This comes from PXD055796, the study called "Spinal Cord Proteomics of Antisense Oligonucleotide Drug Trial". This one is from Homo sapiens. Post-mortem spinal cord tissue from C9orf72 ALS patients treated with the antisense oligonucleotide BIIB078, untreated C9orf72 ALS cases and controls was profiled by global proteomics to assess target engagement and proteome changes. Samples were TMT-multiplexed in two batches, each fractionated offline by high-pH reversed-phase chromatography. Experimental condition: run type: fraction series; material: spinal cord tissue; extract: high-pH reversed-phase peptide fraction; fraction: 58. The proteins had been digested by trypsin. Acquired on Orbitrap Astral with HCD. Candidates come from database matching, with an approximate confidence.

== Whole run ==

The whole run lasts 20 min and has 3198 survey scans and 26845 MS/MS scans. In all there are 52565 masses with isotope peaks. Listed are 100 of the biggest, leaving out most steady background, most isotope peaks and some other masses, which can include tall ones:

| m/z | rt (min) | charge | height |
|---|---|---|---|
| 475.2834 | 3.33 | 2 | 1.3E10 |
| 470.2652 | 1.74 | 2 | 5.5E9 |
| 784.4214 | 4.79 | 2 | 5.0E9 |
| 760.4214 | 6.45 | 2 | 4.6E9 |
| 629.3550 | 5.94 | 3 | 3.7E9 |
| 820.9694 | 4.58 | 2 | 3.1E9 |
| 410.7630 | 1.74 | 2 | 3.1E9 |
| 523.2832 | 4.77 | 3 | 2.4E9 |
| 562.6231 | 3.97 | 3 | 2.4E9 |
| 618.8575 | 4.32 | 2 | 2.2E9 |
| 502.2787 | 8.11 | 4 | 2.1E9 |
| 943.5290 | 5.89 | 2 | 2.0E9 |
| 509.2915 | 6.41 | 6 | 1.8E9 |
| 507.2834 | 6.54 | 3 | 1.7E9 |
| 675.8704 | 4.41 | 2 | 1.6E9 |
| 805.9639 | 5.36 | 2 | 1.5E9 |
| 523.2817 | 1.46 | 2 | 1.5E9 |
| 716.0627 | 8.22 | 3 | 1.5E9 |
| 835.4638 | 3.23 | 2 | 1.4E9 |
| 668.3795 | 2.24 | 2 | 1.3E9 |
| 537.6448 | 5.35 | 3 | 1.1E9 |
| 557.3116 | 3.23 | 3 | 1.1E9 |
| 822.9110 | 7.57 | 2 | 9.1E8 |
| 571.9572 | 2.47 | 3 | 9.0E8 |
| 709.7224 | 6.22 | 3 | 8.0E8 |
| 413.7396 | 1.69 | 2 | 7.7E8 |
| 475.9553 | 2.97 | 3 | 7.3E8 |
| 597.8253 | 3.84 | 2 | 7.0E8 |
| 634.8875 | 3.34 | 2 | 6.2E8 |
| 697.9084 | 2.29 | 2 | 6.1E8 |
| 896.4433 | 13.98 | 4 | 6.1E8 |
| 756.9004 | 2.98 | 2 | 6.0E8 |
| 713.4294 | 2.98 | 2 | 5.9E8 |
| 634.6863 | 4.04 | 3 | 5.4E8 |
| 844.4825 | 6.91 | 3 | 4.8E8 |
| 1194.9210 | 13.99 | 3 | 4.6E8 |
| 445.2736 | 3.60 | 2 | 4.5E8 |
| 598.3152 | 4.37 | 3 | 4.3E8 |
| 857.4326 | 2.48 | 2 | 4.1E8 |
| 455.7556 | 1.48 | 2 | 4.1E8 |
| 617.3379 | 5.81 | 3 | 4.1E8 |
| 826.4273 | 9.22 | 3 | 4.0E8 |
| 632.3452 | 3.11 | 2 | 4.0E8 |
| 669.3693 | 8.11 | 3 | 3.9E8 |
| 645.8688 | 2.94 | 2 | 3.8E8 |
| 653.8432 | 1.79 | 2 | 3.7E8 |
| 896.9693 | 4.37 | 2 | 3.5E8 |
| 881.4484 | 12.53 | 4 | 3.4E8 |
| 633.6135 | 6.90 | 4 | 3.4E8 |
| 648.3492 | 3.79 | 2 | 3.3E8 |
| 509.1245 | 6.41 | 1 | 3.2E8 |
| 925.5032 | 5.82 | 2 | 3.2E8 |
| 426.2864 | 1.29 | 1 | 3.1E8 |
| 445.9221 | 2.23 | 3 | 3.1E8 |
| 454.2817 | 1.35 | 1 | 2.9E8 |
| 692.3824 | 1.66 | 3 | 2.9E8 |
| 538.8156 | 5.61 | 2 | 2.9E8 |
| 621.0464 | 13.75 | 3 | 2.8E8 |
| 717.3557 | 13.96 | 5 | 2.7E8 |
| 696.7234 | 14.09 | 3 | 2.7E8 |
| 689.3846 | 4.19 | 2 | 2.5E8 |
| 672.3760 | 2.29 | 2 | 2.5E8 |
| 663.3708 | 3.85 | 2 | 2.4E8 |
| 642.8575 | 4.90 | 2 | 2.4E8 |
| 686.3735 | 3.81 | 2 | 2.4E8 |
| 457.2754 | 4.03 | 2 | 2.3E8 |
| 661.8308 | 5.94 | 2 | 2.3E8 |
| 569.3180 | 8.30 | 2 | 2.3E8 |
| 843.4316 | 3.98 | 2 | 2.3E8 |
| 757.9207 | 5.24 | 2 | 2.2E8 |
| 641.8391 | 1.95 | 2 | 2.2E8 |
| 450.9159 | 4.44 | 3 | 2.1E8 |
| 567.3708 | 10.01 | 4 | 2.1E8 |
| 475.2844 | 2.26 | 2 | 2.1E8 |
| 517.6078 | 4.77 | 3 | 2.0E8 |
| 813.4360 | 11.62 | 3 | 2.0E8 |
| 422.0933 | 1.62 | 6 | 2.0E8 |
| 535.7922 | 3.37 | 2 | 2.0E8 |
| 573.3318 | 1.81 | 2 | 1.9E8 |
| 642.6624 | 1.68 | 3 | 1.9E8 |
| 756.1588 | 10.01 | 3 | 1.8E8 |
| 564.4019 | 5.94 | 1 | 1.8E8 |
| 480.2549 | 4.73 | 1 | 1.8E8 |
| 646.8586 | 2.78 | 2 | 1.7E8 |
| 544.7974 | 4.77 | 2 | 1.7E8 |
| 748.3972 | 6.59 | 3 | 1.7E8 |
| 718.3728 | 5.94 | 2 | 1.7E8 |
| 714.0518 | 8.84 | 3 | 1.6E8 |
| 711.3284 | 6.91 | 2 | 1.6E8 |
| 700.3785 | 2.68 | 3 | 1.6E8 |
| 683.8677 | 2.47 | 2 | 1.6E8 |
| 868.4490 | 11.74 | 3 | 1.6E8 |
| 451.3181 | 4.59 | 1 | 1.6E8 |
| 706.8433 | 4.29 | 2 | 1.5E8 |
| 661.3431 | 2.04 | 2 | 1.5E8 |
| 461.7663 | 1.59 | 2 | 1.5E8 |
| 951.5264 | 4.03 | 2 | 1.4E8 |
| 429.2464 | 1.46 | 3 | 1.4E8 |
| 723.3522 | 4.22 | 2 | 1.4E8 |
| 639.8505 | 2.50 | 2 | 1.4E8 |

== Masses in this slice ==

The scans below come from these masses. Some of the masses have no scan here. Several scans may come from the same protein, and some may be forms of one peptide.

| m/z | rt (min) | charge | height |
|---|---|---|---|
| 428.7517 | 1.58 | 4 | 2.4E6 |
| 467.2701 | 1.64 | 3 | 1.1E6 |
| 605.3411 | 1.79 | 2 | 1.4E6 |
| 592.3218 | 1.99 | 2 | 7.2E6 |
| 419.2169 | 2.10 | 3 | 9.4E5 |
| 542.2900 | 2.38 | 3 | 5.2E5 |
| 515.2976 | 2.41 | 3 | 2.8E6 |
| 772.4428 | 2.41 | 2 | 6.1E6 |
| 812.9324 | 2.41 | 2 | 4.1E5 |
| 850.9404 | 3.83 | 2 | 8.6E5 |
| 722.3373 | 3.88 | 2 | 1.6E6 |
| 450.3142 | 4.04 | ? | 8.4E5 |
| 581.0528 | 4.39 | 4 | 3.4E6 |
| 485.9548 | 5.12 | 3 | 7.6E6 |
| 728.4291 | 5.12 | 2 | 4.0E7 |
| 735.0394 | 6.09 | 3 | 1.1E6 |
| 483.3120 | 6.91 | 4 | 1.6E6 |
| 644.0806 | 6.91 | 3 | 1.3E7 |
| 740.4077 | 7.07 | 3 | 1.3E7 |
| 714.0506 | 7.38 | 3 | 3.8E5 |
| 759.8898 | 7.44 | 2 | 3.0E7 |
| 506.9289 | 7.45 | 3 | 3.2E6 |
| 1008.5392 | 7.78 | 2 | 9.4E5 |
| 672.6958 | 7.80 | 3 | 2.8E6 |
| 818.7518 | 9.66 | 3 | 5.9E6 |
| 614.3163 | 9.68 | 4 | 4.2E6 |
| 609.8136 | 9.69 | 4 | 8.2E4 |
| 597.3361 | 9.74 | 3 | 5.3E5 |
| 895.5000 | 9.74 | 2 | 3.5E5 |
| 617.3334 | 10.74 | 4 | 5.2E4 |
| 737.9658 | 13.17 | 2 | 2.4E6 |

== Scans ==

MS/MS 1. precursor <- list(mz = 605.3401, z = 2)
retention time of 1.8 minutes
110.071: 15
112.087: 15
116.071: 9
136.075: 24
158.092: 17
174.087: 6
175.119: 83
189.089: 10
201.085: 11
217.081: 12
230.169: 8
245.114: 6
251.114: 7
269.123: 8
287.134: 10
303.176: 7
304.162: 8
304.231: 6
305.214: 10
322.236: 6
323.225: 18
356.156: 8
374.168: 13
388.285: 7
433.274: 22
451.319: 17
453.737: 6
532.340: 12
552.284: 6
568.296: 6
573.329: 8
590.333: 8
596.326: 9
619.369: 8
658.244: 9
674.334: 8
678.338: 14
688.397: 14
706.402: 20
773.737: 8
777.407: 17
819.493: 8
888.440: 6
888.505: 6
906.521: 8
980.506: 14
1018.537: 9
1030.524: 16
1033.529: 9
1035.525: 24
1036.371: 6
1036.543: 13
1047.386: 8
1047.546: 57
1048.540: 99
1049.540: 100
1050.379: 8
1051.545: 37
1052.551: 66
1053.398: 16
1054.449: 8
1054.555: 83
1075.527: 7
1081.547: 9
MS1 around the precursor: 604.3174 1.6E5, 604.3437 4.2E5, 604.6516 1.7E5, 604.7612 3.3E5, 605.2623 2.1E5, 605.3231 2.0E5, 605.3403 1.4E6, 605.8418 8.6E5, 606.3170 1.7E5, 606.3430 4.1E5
Peak identities: 175.119: y1 +R; 304.162: y2 +E; 678.338: y6; 777.407: y7 +V; 433.274: b1 +[TMTpro]-Q; 532.340: b2 +V; 619.369: b3 +S; 706.402: b4 +S; 819.493: b5 +L; 906.521: b6 +S; 158.092: y1-NH3; 287.134: y2-NH3; 374.168: y3-NH3; 688.397: b4-H2O; 888.505: b6-H2O; 1018.537: b7-NH3; 596.326: precursor-H2O++; 112.087: immonium R-NH3; 305.214: whole tag
Possible peptides:
1) [TMTpro]-QVSSLSER	0.99
From: 1-phosphatidylinositol 4,5-bisphosphate phosphodiesterase delta-3 (PLCD3, Q8N3E9)

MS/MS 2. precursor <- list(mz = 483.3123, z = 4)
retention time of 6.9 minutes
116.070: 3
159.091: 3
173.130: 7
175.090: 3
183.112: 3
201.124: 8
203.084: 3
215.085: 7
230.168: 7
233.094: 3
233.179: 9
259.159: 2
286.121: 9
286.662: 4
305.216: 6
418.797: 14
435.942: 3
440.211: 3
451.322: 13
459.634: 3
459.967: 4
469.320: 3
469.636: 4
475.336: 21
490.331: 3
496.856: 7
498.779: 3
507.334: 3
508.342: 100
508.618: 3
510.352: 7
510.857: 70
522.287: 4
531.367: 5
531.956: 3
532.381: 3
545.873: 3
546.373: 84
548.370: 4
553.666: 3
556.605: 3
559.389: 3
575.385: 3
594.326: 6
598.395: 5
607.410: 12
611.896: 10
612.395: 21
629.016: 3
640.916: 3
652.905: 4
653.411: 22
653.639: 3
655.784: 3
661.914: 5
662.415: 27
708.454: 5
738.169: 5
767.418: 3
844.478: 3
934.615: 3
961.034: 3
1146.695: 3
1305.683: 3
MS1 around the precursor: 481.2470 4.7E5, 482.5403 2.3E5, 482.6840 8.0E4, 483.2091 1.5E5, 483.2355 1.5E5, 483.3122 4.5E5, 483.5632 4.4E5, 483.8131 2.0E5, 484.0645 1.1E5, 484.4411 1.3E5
Peak identities: 451.322: y1 +K[TMTpro]; 508.342: y2 +G; 607.410: y3 +V; 708.454: y4 +T; 418.797: b2++ +[TMTpro]-K[TMTpro]V; 475.336: b3++ +I; 510.857: b4++ +A; 546.373: b5++ +A; 611.896: b6++ +M; 662.415: b7++ +T; 490.331: y2-H2O; 653.411: b7-H2O++; 173.130: TV-CO internal; 175.090: AM-CO internal; 183.112: TV-H2O internal; 201.124: TV internal; 203.084: AM internal; 215.085: MT-H2O internal; 233.094: MT internal; 305.216: whole tag
Possible peptides:
1) [TMTpro]-K[TMTpro]VIAAMTVGK[TMTpro]	0.99
From: AP-2 complex subunit beta (AP2B1, P63010)

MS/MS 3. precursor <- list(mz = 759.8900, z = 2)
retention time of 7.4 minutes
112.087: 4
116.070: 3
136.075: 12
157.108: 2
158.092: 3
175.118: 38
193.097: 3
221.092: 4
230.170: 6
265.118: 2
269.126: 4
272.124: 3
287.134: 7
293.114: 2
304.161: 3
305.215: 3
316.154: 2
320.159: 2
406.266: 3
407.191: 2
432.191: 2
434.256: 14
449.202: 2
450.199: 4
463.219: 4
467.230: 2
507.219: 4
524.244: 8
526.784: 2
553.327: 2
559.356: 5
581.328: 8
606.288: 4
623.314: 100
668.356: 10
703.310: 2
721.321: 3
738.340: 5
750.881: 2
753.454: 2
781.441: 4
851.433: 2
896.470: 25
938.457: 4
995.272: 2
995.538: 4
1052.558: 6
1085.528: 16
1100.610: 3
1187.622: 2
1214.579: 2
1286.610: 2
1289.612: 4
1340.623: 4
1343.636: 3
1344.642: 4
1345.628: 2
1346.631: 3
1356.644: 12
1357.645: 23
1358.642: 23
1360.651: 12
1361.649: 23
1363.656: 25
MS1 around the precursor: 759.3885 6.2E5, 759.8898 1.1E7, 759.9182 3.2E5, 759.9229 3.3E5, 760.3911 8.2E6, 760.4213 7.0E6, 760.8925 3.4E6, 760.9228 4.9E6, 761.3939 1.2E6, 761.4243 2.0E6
Peak identities: 175.118: y1 +R; 304.161: y2 +E; 467.230: y3 +Y; 524.244: y4 +G; 623.314: y5 +V; 738.340: y6 +D; 851.433: y7 +I; 938.457: y8 +S; 1085.528: y9 +F; 434.256: b1 +[TMTpro]-E; 581.328: b2 +F; 668.356: b3 +S; 781.441: b4 +I; 896.470: b5 +D; 995.538: b6 +V; 1052.558: b7 +G; 157.108: y1-H2O; 158.092: y1-NH3; 287.134: y2-NH3; 450.199: y3-NH3; 507.219: y4-NH3; 606.288: y5-NH3; 721.321: y6-NH3; 406.266: a1; 553.327: a2; 750.881: precursor-H2O++; 193.097: GY-CO internal; 221.092: GY internal; 265.118: YE-CO internal; 272.124: DVG internal; 293.114: YE internal; 320.159: VGY internal; 449.202: VGYE internal; 463.219: FSID internal; 112.087: immonium R-NH3; 136.075: immonium Y; 305.215: whole tag
Possible peptides:
1) [TMTpro]-EFSIDVGYER	0.99
From: Actin-related protein 3 (ACTR3, P61158)

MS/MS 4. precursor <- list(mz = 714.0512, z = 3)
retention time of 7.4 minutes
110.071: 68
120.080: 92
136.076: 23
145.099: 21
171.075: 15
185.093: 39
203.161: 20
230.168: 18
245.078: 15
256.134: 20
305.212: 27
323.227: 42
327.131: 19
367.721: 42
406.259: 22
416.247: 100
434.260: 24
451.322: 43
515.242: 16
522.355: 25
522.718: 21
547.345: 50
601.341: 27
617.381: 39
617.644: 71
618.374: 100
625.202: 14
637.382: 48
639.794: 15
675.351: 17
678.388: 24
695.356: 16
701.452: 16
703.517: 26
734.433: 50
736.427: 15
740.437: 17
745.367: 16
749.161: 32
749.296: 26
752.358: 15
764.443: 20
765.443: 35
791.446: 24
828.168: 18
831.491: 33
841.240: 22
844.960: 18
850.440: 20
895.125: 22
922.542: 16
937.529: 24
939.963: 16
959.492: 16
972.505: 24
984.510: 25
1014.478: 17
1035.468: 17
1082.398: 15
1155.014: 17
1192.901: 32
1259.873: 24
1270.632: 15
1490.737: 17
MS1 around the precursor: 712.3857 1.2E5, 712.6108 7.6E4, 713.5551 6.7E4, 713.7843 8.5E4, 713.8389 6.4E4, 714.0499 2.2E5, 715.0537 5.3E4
Peak identities: 451.322: y1 +K[TMTpro]; 522.355: y2 +A; 637.382: y3 +D; 734.433: y4 +P; 367.721: y4++; 831.491: y5 +P; 416.247: y5++; 434.260: b1 +[TMTpro]-E; 547.345: b2 +L; 618.374: b3 +A; 765.443: b4 +F; 937.529: b6 +AT; 406.259: a1; 120.080: immonium F; 305.212: whole tag
Possible peptides:
1) [TMTpro]-ELAFATEQDPPDAK[TMTpro]	0.99
From: Dedicator of cytokinesis protein 6 (DOCK6, Q96HP0)

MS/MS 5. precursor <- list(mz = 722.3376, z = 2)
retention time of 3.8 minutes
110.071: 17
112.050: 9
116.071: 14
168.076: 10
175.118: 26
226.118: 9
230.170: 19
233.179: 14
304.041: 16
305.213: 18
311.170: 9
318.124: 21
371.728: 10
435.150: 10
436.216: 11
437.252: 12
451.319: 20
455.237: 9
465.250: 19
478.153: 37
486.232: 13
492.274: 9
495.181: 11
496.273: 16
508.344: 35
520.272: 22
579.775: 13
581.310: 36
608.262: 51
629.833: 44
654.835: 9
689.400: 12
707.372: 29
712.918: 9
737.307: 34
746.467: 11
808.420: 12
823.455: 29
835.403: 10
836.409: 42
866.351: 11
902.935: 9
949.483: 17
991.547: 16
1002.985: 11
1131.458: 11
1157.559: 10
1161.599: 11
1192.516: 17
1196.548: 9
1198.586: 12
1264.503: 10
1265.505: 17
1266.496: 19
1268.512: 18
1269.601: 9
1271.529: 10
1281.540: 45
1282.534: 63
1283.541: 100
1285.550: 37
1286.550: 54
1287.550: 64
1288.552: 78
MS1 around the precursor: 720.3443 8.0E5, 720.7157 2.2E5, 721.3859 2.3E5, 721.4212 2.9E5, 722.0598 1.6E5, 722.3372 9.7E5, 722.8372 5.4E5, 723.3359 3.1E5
Peak identities: 175.118: y1 +R; 495.181: y3 +C[Carbamidomethyl]C[Carbamidomethyl]; 608.262: y4 +L; 737.307: y5 +E; 866.351: y6 +E; 465.250: b1 +[TMTpro]-C[Carbamidomethyl]; 707.372: b3 +LE; 836.409: b4 +E; 949.483: b5 +L; 318.124: y2-NH3; 478.153: y3-NH3; 437.252: a1; 808.420: a4; 305.213: whole tag
Possible peptides:
1) [TMTpro]-C[Carbamidomethyl]LEELC[Carbamidomethyl]C[Carbamidomethyl]R	0.99
From: P2X purinoceptor 7 (P2RX7, Q99572)

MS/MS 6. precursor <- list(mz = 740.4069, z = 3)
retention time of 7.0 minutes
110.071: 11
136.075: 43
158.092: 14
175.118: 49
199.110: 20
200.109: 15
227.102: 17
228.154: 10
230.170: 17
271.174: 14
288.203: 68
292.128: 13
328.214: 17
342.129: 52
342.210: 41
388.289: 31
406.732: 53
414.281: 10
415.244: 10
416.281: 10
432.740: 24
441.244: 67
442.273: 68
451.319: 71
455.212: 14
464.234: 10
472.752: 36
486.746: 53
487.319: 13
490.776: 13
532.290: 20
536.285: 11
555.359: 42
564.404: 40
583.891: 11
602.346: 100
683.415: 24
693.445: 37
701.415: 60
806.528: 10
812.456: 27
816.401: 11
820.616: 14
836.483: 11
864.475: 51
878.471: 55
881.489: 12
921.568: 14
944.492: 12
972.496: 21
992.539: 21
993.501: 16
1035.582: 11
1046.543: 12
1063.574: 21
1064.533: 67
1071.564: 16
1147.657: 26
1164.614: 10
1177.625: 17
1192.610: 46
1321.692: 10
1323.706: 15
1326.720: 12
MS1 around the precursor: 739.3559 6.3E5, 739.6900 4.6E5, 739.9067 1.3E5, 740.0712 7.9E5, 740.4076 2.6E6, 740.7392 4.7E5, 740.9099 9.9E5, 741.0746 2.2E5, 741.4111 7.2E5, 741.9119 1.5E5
Peak identities: 451.319: y1 +K[TMTpro]; 564.404: y2 +I; 693.445: y3 +Q[Deamidated]; 442.273: b1 +[TMTpro]-H; 555.359: b2 +I; 683.415: b3 +Q; 342.210: b3++; 812.456: b4 +E; 406.732: b4++; 414.281: a1; 110.071: immonium H
Possible peptides:
1) [TMTpro]-HIQELSGDNIDQ[Deamidated]IK[TMTpro]	0.98
From: Uroporphyrinogen-III synthase (Mgu, P10746)

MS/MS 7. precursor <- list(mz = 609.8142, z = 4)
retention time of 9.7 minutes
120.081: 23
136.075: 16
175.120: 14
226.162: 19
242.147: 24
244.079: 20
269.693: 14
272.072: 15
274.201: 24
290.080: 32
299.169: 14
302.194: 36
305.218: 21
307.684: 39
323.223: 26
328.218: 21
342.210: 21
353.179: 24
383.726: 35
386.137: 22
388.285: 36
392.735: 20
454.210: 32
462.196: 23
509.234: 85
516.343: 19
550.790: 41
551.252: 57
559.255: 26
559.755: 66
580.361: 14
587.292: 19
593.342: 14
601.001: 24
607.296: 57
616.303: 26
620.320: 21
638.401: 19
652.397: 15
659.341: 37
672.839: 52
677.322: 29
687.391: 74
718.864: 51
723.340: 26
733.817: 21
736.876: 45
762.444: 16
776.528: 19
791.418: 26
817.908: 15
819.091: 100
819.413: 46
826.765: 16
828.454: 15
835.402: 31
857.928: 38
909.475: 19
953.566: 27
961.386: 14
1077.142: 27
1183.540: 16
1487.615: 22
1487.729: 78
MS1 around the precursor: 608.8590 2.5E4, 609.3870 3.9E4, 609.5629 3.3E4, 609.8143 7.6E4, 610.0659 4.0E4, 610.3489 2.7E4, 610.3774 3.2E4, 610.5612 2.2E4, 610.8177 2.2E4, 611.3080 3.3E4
Peak identities: 226.162: y1++ +K[TMTpro]; 580.361: y2 +E; 620.320: b3 +[TMTpro]-EAD; 509.234: b6++ +EMH; 559.755: b7++ +T; 616.303: b8++ +L; 672.839: b9++ +L; 736.876: b10++ +Q; 607.296: b8-H2O++
Possible peptides:
1) [TMTpro]-EADEMHTLLQLE[Dehydrated]C[Carbamidomethyl]EK[TMTpro]	0.80
2) [TMTpro]-EADEMHTLLQLEC[Carbamidomethyl]E[Dehydrated]K[TMTpro]	0.05
The fragments leave the site open.
From: Kinectin (KTN1, Q86UP2)

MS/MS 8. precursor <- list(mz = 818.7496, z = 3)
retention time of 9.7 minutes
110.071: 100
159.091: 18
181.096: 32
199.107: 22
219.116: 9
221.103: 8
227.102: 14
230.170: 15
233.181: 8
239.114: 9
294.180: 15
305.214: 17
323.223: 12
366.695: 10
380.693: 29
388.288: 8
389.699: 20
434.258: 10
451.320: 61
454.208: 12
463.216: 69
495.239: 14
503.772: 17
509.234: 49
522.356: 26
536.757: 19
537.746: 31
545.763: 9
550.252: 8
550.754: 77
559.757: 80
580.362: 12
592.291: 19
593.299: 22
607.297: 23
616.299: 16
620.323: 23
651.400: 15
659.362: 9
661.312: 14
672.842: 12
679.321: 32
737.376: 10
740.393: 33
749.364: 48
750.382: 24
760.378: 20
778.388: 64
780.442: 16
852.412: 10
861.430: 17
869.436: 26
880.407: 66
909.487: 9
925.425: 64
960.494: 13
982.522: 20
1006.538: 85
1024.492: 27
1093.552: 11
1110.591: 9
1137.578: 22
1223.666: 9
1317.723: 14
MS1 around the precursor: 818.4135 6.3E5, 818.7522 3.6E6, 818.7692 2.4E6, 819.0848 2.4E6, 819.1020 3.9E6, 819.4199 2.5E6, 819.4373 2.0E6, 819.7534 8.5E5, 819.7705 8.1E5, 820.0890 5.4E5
Peak identities: 451.320: y1 +K[TMTpro]; 580.362: y2 +E; 740.393: y3 +C[Carbamidomethyl]; 869.436: y4 +E; 982.522: y5 +L; 1110.591: y6 +Q; 1223.666: y7 +L; 434.258: b1 +[TMTpro]-E; 620.323: b3 +AD; 749.364: b4 +E; 880.407: b5 +M; 509.234: b6++ +H; 559.757: b7++ +T; 616.299: b8++ +L; 672.842: b9++ +L; 852.412: y4-NH3; 1093.552: y6-NH3; 550.754: b7-H2O++; 607.297: b8-H2O++; 221.103: HT-H2O internal; 239.114: HT internal; 110.071: immonium H; 305.214: whole tag
Possible peptides:
1) [TMTpro]-EADEMHTLLQLEC[Carbamidomethyl]EK[TMTpro]	0.99
From: Kinectin (KTN1, Q86UP2)

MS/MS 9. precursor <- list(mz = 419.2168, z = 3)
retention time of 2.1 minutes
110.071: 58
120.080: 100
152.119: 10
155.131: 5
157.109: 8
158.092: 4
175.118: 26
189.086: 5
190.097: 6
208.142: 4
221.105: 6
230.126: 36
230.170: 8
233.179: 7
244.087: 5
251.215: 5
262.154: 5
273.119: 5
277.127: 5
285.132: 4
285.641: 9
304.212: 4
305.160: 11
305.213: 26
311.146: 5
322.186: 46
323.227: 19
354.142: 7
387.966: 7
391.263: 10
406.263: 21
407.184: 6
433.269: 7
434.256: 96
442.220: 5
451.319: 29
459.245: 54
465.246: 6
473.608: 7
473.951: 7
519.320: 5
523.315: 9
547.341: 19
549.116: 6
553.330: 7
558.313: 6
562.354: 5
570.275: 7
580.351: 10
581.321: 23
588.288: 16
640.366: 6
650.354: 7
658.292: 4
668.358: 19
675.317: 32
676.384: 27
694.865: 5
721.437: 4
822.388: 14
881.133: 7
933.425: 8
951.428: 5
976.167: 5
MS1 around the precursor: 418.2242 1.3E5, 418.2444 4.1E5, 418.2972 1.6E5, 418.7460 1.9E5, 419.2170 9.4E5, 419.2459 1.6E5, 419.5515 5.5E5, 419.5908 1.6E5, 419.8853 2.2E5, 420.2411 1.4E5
Peak identities: 175.118: y1 +R; 322.186: y2 +F; 459.245: y3 +H; 230.126: y3++; 588.288: y4 +E; 675.317: y5 +S; 822.388: y6 +F; 434.256: b1 +[TMTpro]-E; 581.321: b2 +F; 668.358: b3 +S; 157.109: y1-H2O; 158.092: y1-NH3; 305.160: y2-NH3; 442.220: y3-NH3; 570.275: y4-H2O; 285.641: y4-H2O++; 658.292: y5-NH3; 406.263: a1; 553.330: a2; 640.366: a3; 285.132: HF internal; 354.142: SEH internal; 110.071: immonium H; 120.080: immonium F; 305.213: whole tag
Possible peptides:
1) [TMTpro]-EFSEHFR	0.99
From: Endothelin-converting enzyme 1 (ECE1, P42892)

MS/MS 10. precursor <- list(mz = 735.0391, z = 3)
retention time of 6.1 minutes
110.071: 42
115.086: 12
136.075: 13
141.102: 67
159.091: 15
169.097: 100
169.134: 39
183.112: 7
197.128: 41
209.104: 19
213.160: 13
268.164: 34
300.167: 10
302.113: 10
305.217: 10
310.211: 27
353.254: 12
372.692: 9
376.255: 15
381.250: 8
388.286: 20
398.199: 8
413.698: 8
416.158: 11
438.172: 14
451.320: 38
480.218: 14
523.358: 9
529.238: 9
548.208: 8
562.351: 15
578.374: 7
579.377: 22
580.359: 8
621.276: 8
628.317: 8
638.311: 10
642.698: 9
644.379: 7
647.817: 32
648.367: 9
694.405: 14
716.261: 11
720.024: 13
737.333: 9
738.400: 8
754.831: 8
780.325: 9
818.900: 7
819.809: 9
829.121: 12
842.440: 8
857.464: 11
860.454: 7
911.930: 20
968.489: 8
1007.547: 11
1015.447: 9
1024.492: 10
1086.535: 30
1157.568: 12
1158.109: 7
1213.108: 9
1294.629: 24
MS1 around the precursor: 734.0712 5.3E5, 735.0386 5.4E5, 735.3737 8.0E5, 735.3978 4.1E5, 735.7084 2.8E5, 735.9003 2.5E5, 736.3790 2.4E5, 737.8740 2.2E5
Peak identities: 451.320: y1 +K[TMTpro]; 579.377: y2 +Q; 694.405: y3 +D; 857.464: y4 +Y; 1086.535: y6 +ND; 1157.568: y7 +A; 1294.629: y8 +H; 647.817: y8++; 818.900: y11++ +DNI; 911.930: y12++ +W; 968.489: y13++ +I; 169.097: b2 +AP; 268.164: b3 +V; 381.250: b4 +I; 562.351: y2-NH3; 141.102: a2; 353.254: a4; 169.134: PV-CO internal; 197.128: PV internal; 209.104: HA internal; 213.160: VI internal; 300.167: IW internal; 302.113: WD internal; 310.211: PVI internal; 416.158: WDN internal; 438.172: HAND internal; 480.218: DNIH internal; 529.238: IWDN internal; 110.071: immonium H; 136.075: immonium Y; 159.091: immonium W
Possible peptides:
1) APVIWDNIHANDYDQK[TMTpro]	0.99
From: Protein O-GlcNAcase (OGA, O60502)

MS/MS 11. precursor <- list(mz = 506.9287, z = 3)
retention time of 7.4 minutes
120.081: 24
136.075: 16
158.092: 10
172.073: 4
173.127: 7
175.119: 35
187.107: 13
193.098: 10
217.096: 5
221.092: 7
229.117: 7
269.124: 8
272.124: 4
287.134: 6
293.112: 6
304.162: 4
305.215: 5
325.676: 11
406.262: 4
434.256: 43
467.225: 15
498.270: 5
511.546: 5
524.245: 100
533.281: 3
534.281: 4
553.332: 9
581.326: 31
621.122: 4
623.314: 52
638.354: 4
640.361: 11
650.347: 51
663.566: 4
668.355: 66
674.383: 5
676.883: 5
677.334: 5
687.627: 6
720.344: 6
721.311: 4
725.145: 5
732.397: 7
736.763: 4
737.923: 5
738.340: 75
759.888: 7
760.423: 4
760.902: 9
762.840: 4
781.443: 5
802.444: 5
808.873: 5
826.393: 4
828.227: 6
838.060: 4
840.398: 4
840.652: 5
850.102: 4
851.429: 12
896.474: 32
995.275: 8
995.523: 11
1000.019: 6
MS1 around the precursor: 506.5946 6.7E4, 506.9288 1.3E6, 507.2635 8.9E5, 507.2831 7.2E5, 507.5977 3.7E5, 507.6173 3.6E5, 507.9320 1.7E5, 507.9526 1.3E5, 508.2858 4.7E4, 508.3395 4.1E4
Same neutral mass as scan 3, in a different charge state and at about the same time. Recurring here: that scan's b5, y1, y2, y3, y4, y5, y6 and y7.
Peak identities: 175.119: y1 +R; 304.162: y2 +E; 467.225: y3 +Y; 524.245: y4 +G; 623.314: y5 +V; 738.340: y6 +D; 851.429: y7 +I; 434.256: b1 +[TMTpro]-E; 581.326: b2 +F; 668.355: b3 +S; 781.443: b4 +I; 896.474: b5 +D; 158.092: y1-NH3; 287.134: y2-NH3; 721.311: y6-NH3; 650.347: b3-H2O; 406.262: a1; 553.332: a2; 640.361: a3; 759.888: precursor++; 193.098: GY-CO internal; 221.092: GY internal; 229.117: ID internal; 272.124: DVG internal; 293.112: YE internal; 120.081: immonium F; 136.075: immonium Y; 305.215: whole tag
Possible peptides:
1) [TMTpro]-EFSIDVGYER	0.99
From: Actin-related protein 3 (ACTR3, P61158)

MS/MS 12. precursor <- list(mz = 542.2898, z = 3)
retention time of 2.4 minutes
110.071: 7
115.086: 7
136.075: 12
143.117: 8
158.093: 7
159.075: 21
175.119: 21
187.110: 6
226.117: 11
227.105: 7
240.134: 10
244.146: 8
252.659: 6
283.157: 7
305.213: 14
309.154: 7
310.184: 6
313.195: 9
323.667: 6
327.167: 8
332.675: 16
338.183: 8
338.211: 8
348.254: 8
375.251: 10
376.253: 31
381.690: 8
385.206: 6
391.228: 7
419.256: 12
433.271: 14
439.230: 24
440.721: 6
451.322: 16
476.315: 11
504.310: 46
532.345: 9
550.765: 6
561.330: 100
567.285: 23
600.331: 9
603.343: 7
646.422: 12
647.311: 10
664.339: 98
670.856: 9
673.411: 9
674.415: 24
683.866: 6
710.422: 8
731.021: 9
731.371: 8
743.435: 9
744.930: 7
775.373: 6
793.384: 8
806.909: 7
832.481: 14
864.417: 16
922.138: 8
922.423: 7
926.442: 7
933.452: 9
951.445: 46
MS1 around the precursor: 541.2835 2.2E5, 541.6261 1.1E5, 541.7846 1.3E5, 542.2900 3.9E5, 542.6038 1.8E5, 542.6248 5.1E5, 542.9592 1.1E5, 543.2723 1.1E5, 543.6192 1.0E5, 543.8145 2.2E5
Peak identities: 175.119: y1 +R; 338.183: y2 +Y; 439.230: y3 +T; 567.285: y4 +Q; 664.339: y5 +P; 332.675: y5++; 793.384: y6 +E; 864.417: y7 +A; 951.445: y8 +S; 376.253: b1 +[TMTpro]-A; 504.310: b2 +Q; 561.330: b3 +G; 674.415: b4 +I; 832.481: b6 +SA; 158.093: y1-NH3; 647.311: y5-NH3; 323.667: y5-H2O++; 775.373: y6-H2O; 933.452: y8-H2O; 743.435: b5-H2O; 348.254: a1; 476.315: a2; 646.422: a4; 159.075: SA internal; 226.117: PQ internal; 309.154: PQT-H2O internal; 327.167: PQT internal; 136.075: immonium Y; 305.213: whole tag
Possible peptides:
1) [TMTpro]-AQGISAEPQTYR	0.99
From: cGMP-dependent protein kinase 1 (PRKG1, Q13976)

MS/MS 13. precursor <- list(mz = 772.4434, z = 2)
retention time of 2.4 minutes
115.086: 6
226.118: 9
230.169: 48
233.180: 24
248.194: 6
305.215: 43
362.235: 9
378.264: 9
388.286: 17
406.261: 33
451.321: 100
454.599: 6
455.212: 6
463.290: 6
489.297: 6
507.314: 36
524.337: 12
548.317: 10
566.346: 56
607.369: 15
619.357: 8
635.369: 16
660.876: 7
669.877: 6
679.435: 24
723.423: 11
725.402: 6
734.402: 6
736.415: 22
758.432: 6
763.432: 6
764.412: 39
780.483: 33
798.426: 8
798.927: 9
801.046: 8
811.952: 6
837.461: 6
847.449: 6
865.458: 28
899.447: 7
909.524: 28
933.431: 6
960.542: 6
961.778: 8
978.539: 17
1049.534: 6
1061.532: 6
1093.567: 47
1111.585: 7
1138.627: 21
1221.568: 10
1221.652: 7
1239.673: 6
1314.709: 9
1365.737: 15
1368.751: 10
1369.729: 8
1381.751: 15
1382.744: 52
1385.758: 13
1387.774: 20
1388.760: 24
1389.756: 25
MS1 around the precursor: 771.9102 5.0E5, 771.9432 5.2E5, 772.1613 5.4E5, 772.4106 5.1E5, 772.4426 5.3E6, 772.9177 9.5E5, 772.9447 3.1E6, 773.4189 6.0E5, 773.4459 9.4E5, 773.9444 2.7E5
Peak identities: 451.321: y1 +K[TMTpro]; 566.346: y2 +D; 679.435: y3 +I; 780.483: y4 +T; 909.524: y5 +E; 1138.627: y7 +TQ; 406.261: b1 +[TMTpro]-T; 507.314: b2 +T; 635.369: b3 +Q; 764.412: b4 +E; 865.458: b5 +T; 978.539: b6 +I; 1093.567: b7 +D; 489.297: b2-H2O; 847.449: b5-H2O; 960.542: b6-H2O; 378.264: a1; 607.369: a3; 736.415: a4; 837.461: a5; 763.432: precursor-H2O++; 305.215: whole tag
Possible peptides:
1) [TMTpro]-TTQETIDK[TMTpro]	0.99
From: Adipogenesis regulatory factor (ADIRF, Q15847)

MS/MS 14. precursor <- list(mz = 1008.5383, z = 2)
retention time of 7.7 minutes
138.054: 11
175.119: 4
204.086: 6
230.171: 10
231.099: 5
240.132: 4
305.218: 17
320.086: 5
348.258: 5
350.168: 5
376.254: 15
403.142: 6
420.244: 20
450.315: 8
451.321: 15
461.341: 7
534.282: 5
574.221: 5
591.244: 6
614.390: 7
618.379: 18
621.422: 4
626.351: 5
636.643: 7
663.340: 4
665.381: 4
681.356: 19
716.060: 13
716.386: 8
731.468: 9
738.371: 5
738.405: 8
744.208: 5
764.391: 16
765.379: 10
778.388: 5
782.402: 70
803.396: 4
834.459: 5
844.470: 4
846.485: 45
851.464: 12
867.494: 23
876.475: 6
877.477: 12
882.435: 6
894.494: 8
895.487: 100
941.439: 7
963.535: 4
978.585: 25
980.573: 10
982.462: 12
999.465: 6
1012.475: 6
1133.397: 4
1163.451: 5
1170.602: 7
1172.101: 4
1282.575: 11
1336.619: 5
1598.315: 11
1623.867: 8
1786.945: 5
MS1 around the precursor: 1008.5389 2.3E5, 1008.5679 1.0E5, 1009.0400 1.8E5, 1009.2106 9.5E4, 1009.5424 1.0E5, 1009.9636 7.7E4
Peak identities: 451.321: y1 +K[TMTpro]; 614.390: y2 +Y; 844.470: y4 +ET; 1170.602: y7 +PDN; 764.391: y10++ +ELD; 376.254: b1 +[TMTpro]-A; 618.379: b3 +LE; 731.468: b4 +L; 846.485: b5 +D; 348.258: a1; 461.341: a2; 305.218: whole tag
Possible peptides:
1) [TMTpro]-ALELDPDNETYK[TMTpro]	0.99
From: Small glutamine-rich tetratricopeptide repeat-containing protein alpha (SGTA, O43765)

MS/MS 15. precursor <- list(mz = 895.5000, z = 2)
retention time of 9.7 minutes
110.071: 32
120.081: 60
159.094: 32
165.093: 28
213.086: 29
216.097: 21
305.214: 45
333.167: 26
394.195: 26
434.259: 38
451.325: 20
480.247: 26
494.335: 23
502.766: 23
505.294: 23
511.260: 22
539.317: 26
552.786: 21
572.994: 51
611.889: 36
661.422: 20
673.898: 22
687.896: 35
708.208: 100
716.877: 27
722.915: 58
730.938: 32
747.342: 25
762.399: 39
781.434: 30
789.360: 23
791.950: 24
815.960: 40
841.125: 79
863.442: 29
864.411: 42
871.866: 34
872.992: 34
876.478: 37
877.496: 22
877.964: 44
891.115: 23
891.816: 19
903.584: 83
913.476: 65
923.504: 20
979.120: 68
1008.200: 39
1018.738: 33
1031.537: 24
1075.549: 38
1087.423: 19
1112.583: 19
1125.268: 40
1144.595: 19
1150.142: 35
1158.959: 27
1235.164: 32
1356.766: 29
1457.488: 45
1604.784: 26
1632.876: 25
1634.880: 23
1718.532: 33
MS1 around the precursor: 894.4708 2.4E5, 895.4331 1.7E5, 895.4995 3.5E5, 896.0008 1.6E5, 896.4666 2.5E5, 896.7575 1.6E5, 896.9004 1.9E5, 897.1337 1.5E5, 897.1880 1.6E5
Peak identities: 1356.766: y12; 434.259: b1 +[TMTpro]-E; 505.294: b2 +A; 762.399: b4 +QE; 1075.549: b7 +LEA; 305.214: whole tag
Possible peptides:
1) [TMTpro]-EAQELEAQLSLVR	0.90
From: Pleckstrin homology domain-containing family M member 2 (PLEKHM2, Q8IWE5)

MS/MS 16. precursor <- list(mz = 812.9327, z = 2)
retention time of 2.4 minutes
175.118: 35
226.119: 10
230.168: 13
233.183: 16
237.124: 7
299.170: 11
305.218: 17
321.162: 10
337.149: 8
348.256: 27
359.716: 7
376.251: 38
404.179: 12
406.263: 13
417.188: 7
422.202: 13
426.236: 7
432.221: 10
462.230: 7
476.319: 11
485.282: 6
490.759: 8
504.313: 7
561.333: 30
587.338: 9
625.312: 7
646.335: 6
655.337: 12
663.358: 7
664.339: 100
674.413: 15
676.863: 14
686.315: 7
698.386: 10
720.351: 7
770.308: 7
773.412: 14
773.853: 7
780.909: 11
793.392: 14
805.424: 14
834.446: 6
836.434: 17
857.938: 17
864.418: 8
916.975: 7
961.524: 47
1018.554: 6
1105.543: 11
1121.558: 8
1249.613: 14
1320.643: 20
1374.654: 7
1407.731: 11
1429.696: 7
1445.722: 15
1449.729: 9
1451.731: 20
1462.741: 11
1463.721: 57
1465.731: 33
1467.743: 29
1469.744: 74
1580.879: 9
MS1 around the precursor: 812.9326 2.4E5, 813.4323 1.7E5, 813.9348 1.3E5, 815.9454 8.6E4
Same neutral mass as scan 12, in a different charge state and at about the same time. The peaks in common include that scan's b1, b2, b3, b4, y1, y5 and y7.
Peak identities: 175.118: y1 +R; 664.339: y5; 864.418: y7 +AE; 1121.558: y10 +GIS; 1249.613: y11 +Q; 625.312: y11++; 376.251: b1 +[TMTpro]-A; 504.313: b2 +Q; 561.333: b3 +G; 674.413: b4 +I; 961.524: b7 +SAE; 422.202: y3-NH3; 646.335: y5-H2O; 348.256: a1; 476.319: a2; 299.170: QGI internal
Possible peptides:
1) [TMTpro]-AQGISAEPQTYR	0.99
From: cGMP-dependent protein kinase 1 (PRKG1, Q13976)

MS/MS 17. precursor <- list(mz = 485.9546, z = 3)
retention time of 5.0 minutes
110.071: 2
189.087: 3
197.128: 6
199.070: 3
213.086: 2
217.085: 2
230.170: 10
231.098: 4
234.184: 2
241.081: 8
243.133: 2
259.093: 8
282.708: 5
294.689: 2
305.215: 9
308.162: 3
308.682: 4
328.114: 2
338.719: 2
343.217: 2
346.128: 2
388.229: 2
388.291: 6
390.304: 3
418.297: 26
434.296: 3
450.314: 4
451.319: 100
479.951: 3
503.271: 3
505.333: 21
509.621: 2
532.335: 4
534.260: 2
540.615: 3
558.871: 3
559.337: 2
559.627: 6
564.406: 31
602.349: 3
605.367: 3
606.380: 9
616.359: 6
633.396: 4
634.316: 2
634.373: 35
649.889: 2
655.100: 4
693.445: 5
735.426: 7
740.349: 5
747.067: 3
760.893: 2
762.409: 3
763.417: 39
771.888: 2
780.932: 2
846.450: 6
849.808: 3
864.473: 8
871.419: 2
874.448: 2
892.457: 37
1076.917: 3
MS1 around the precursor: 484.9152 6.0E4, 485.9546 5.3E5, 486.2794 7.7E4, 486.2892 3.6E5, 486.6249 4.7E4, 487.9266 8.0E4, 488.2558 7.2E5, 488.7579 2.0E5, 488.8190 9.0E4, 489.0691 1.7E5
Peak identities: 451.319: y1 +K[TMTpro]; 564.406: y2 +L; 282.708: y2++; 693.445: y3 +E; 418.297: b1 +[TMTpro]-L; 505.333: b2 +S; 634.373: b3 +E; 763.417: b4 +E; 892.457: b5 +E; 434.296: y1-NH3; 616.359: b3-H2O; 874.448: b5-H2O; 390.304: a1; 606.380: a3; 735.426: a4; 479.951: precursor-H2O+++; 231.098: EE-CO internal; 241.081: EE-H2O internal; 243.133: EL internal; 259.093: EE internal; 305.215: whole tag
Possible peptides:
1) [TMTpro]-LSEEELK[TMTpro]	0.85
2) [TMTpro]-ISEEEIK[TMTpro]	0.10
These differ only by I and L, which have the same mass.
From: Tropomodulin-2 (TMOD2, Q9NZR1) (or a close relative)

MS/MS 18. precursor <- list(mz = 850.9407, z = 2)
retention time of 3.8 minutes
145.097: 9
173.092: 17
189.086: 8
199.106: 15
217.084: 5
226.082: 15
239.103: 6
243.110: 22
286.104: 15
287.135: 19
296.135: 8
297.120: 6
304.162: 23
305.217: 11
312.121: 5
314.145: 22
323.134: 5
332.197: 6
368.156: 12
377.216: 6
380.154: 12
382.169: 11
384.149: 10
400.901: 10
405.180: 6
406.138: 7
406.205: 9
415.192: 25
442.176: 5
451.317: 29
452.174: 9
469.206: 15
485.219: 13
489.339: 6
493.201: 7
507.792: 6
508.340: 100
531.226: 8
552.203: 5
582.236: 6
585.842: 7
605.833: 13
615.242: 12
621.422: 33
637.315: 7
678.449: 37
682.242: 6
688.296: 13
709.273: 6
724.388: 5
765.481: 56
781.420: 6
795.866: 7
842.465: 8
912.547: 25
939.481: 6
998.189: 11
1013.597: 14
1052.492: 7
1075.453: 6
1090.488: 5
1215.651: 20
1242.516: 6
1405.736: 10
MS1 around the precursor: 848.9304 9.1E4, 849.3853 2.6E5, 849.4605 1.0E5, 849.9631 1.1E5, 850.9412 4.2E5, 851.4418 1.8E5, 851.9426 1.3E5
Peak identities: 451.317: y1 +K[TMTpro]; 508.340: y2 +G; 621.422: y3 +I; 678.449: y4 +G; 765.481: y5 +S; 912.547: y6 +F; 1013.597: y7 +T; 1215.651: y9 +SD; 173.092: b2 +TA; 287.135: b3 +N; 415.192: b4 +Q; 688.296: b7 +ASD; 469.206: b5-NH3; 145.097: a2; 189.086: DT-CO internal; 217.084: DT internal; 243.110: NQ internal; 314.145: ANQ internal; 305.217: whole tag
Possible peptides:
1) TANQASDTFSGIGK[TMTpro]	0.99
From: Adipogenesis regulatory factor (ADIRF, Q15847)

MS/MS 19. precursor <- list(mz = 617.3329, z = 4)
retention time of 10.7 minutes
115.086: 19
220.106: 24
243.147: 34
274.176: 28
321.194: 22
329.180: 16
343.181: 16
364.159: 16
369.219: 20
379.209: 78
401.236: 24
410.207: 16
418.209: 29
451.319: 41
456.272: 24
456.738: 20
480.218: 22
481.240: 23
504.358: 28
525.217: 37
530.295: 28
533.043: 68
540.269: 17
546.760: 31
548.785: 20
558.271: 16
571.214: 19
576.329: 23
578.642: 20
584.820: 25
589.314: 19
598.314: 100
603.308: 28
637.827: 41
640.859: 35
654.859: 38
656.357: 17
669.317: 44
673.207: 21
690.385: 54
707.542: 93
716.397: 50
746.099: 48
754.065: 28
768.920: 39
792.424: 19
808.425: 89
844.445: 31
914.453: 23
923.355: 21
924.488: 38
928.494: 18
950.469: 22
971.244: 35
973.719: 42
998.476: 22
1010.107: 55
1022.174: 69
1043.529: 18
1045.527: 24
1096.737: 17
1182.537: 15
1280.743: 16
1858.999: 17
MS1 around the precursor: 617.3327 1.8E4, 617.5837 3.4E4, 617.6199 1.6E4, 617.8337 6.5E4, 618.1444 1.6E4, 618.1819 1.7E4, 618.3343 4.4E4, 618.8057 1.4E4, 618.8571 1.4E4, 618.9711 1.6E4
Peak identities: 603.308: y5; 716.397: y6 +L; 844.445: y7 +Q; 1045.527: y9 +NS; 369.219: b3++ +[TMTpro]-RFE; 548.785: b6++ +EET; 598.314: b7++ +V; 654.859: b8++ +L; 914.453: y8-NH3; 792.424: y14-NH3++; 540.269: b6-NH3++; 589.314: b7-H2O++
Possible peptides:
1) [TMTpro]-RFEEETVLLNSQLEDAIR	0.90
From: Protein bicaudal D homolog 1 (BICD1, Q96G01)

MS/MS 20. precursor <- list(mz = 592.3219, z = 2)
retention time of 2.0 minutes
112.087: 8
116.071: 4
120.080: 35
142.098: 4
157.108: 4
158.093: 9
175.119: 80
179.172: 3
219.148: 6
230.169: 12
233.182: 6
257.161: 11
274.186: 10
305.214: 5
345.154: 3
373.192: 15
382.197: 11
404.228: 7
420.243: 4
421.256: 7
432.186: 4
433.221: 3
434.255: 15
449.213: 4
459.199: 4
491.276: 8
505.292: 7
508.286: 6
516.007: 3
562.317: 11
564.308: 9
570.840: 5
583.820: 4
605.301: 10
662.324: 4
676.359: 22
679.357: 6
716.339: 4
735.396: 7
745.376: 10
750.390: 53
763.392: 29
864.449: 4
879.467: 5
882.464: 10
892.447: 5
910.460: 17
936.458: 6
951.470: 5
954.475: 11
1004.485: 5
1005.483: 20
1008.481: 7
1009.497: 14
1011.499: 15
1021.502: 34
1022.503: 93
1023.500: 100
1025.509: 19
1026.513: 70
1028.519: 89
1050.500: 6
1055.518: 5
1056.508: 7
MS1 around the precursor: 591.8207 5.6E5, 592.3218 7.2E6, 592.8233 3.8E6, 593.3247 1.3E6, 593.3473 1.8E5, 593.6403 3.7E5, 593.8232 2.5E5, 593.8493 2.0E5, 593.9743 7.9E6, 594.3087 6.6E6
Peak identities: 175.119: y1 +R; 274.186: y2 +V; 421.256: y3 +F; 508.286: y4 +S; 679.357: y6 +GN; 750.390: y7 +A; 434.255: b1 +[TMTpro]-E; 505.292: b2 +A; 562.317: b3 +G; 676.359: b4 +N; 763.392: b5 +S; 910.460: b6 +F; 157.108: y1-H2O; 158.093: y1-NH3; 257.161: y2-NH3; 404.228: y3-NH3; 605.301: y5-NH3; 662.324: y6-NH3; 745.376: b5-H2O; 892.447: b6-H2O; 735.396: a5; 882.464: a6; 112.087: immonium R-NH3; 120.080: immonium F; 305.214: whole tag
Possible peptides:
1) [TMTpro]-EAGNSFVR	0.99
From: 1-phosphatidylinositol 4,5-bisphosphate phosphodiesterase delta-3 (PLCD3, Q8N3E9)

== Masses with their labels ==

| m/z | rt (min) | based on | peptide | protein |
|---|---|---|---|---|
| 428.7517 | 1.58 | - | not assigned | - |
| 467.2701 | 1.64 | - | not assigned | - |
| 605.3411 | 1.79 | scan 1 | [TMTpro]-QVSSLSER | PLCD3 |
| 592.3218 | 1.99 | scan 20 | [TMTpro]-EAGNSFVR | PLCD3 |
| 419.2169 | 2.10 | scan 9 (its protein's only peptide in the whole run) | [TMTpro]-EFSEHFR | ECE1 (rests on one peptide) |
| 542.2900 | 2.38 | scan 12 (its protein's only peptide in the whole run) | [TMTpro]-AQGISAEPQTYR | PRKG1 (rests on one peptide) |
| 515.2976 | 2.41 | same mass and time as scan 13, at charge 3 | [TMTpro]-TTQETIDK[TMTpro] | ADIRF |
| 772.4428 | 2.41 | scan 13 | [TMTpro]-TTQETIDK[TMTpro] | ADIRF |
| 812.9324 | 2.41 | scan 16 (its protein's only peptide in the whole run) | [TMTpro]-AQGISAEPQTYR | PRKG1 (rests on one peptide) |
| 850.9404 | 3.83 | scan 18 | TANQASDTFSGIGK[TMTpro] | ADIRF |
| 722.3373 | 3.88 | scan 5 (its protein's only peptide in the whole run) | [TMTpro]-C[Carbamidomethyl]LEELC[Carbamidomethyl]C[Carbamidomethyl]R | P2RX7 (rests on one peptide) |
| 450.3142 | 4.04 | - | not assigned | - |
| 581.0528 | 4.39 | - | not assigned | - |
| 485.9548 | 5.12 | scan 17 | [TMTpro]-LSEEELK[TMTpro] | TMOD2 (or a close relative) |
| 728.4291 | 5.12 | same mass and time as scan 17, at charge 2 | [TMTpro]-LSEEELK[TMTpro] | TMOD2 (or a close relative) |
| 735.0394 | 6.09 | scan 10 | APVIWDNIHANDYDQK[TMTpro] | OGA |
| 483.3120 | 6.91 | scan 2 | [TMTpro]-K[TMTpro]VIAAMTVGK[TMTpro] | AP2B1 |
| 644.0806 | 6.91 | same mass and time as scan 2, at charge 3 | [TMTpro]-K[TMTpro]VIAAMTVGK[TMTpro] | AP2B1 |
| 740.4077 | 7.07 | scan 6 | [TMTpro]-HIQELSGDNIDQ[Deamidated]IK[TMTpro] | Mgu |
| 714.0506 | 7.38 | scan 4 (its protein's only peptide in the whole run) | [TMTpro]-ELAFATEQDPPDAK[TMTpro] | DOCK6 (rests on one peptide) |
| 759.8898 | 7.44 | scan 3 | [TMTpro]-EFSIDVGYER | ACTR3 |
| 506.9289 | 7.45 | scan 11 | [TMTpro]-EFSIDVGYER | ACTR3 |
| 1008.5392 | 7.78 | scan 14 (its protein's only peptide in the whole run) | [TMTpro]-ALELDPDNETYK[TMTpro] | SGTA (rests on one peptide) |
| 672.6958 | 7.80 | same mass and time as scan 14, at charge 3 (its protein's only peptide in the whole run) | [TMTpro]-ALELDPDNETYK[TMTpro] | SGTA (rests on one peptide) |
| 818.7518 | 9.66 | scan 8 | [TMTpro]-EADEMHTLLQLEC[Carbamidomethyl]EK[TMTpro] | KTN1 |
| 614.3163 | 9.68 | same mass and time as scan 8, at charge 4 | [TMTpro]-EADEMHTLLQLEC[Carbamidomethyl]EK[TMTpro] | KTN1 |
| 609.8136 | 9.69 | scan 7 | [TMTpro]-EADEMHTLLQLE[Dehydrated]C[Carbamidomethyl]EK[TMTpro] (site uncertain) | KTN1 |
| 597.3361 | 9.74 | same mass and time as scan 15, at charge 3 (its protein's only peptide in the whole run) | [TMTpro]-EAQELEAQLSLVR | PLEKHM2 (rests on one peptide) |
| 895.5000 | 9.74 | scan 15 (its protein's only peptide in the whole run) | [TMTpro]-EAQELEAQLSLVR | PLEKHM2 (rests on one peptide) |
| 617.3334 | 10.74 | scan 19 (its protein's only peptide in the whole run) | [TMTpro]-RFEEETVLLNSQLEDAIR | BICD1 (rests on one peptide) |
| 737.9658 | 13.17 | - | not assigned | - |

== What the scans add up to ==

- Scans 1 and 20: 2 peptides of 1-phosphatidylinositol 4,5-bisphosphate phosphodiesterase delta-3 (PLCD3, Q8N3E9). These scans cover residues 554-561 and 569-576 of its 789 residues.
- Scans 13 and 18: 2 peptides of Adipogenesis regulatory factor (ADIRF, Q15847). These scans cover residues 49-70 of its 76 residues.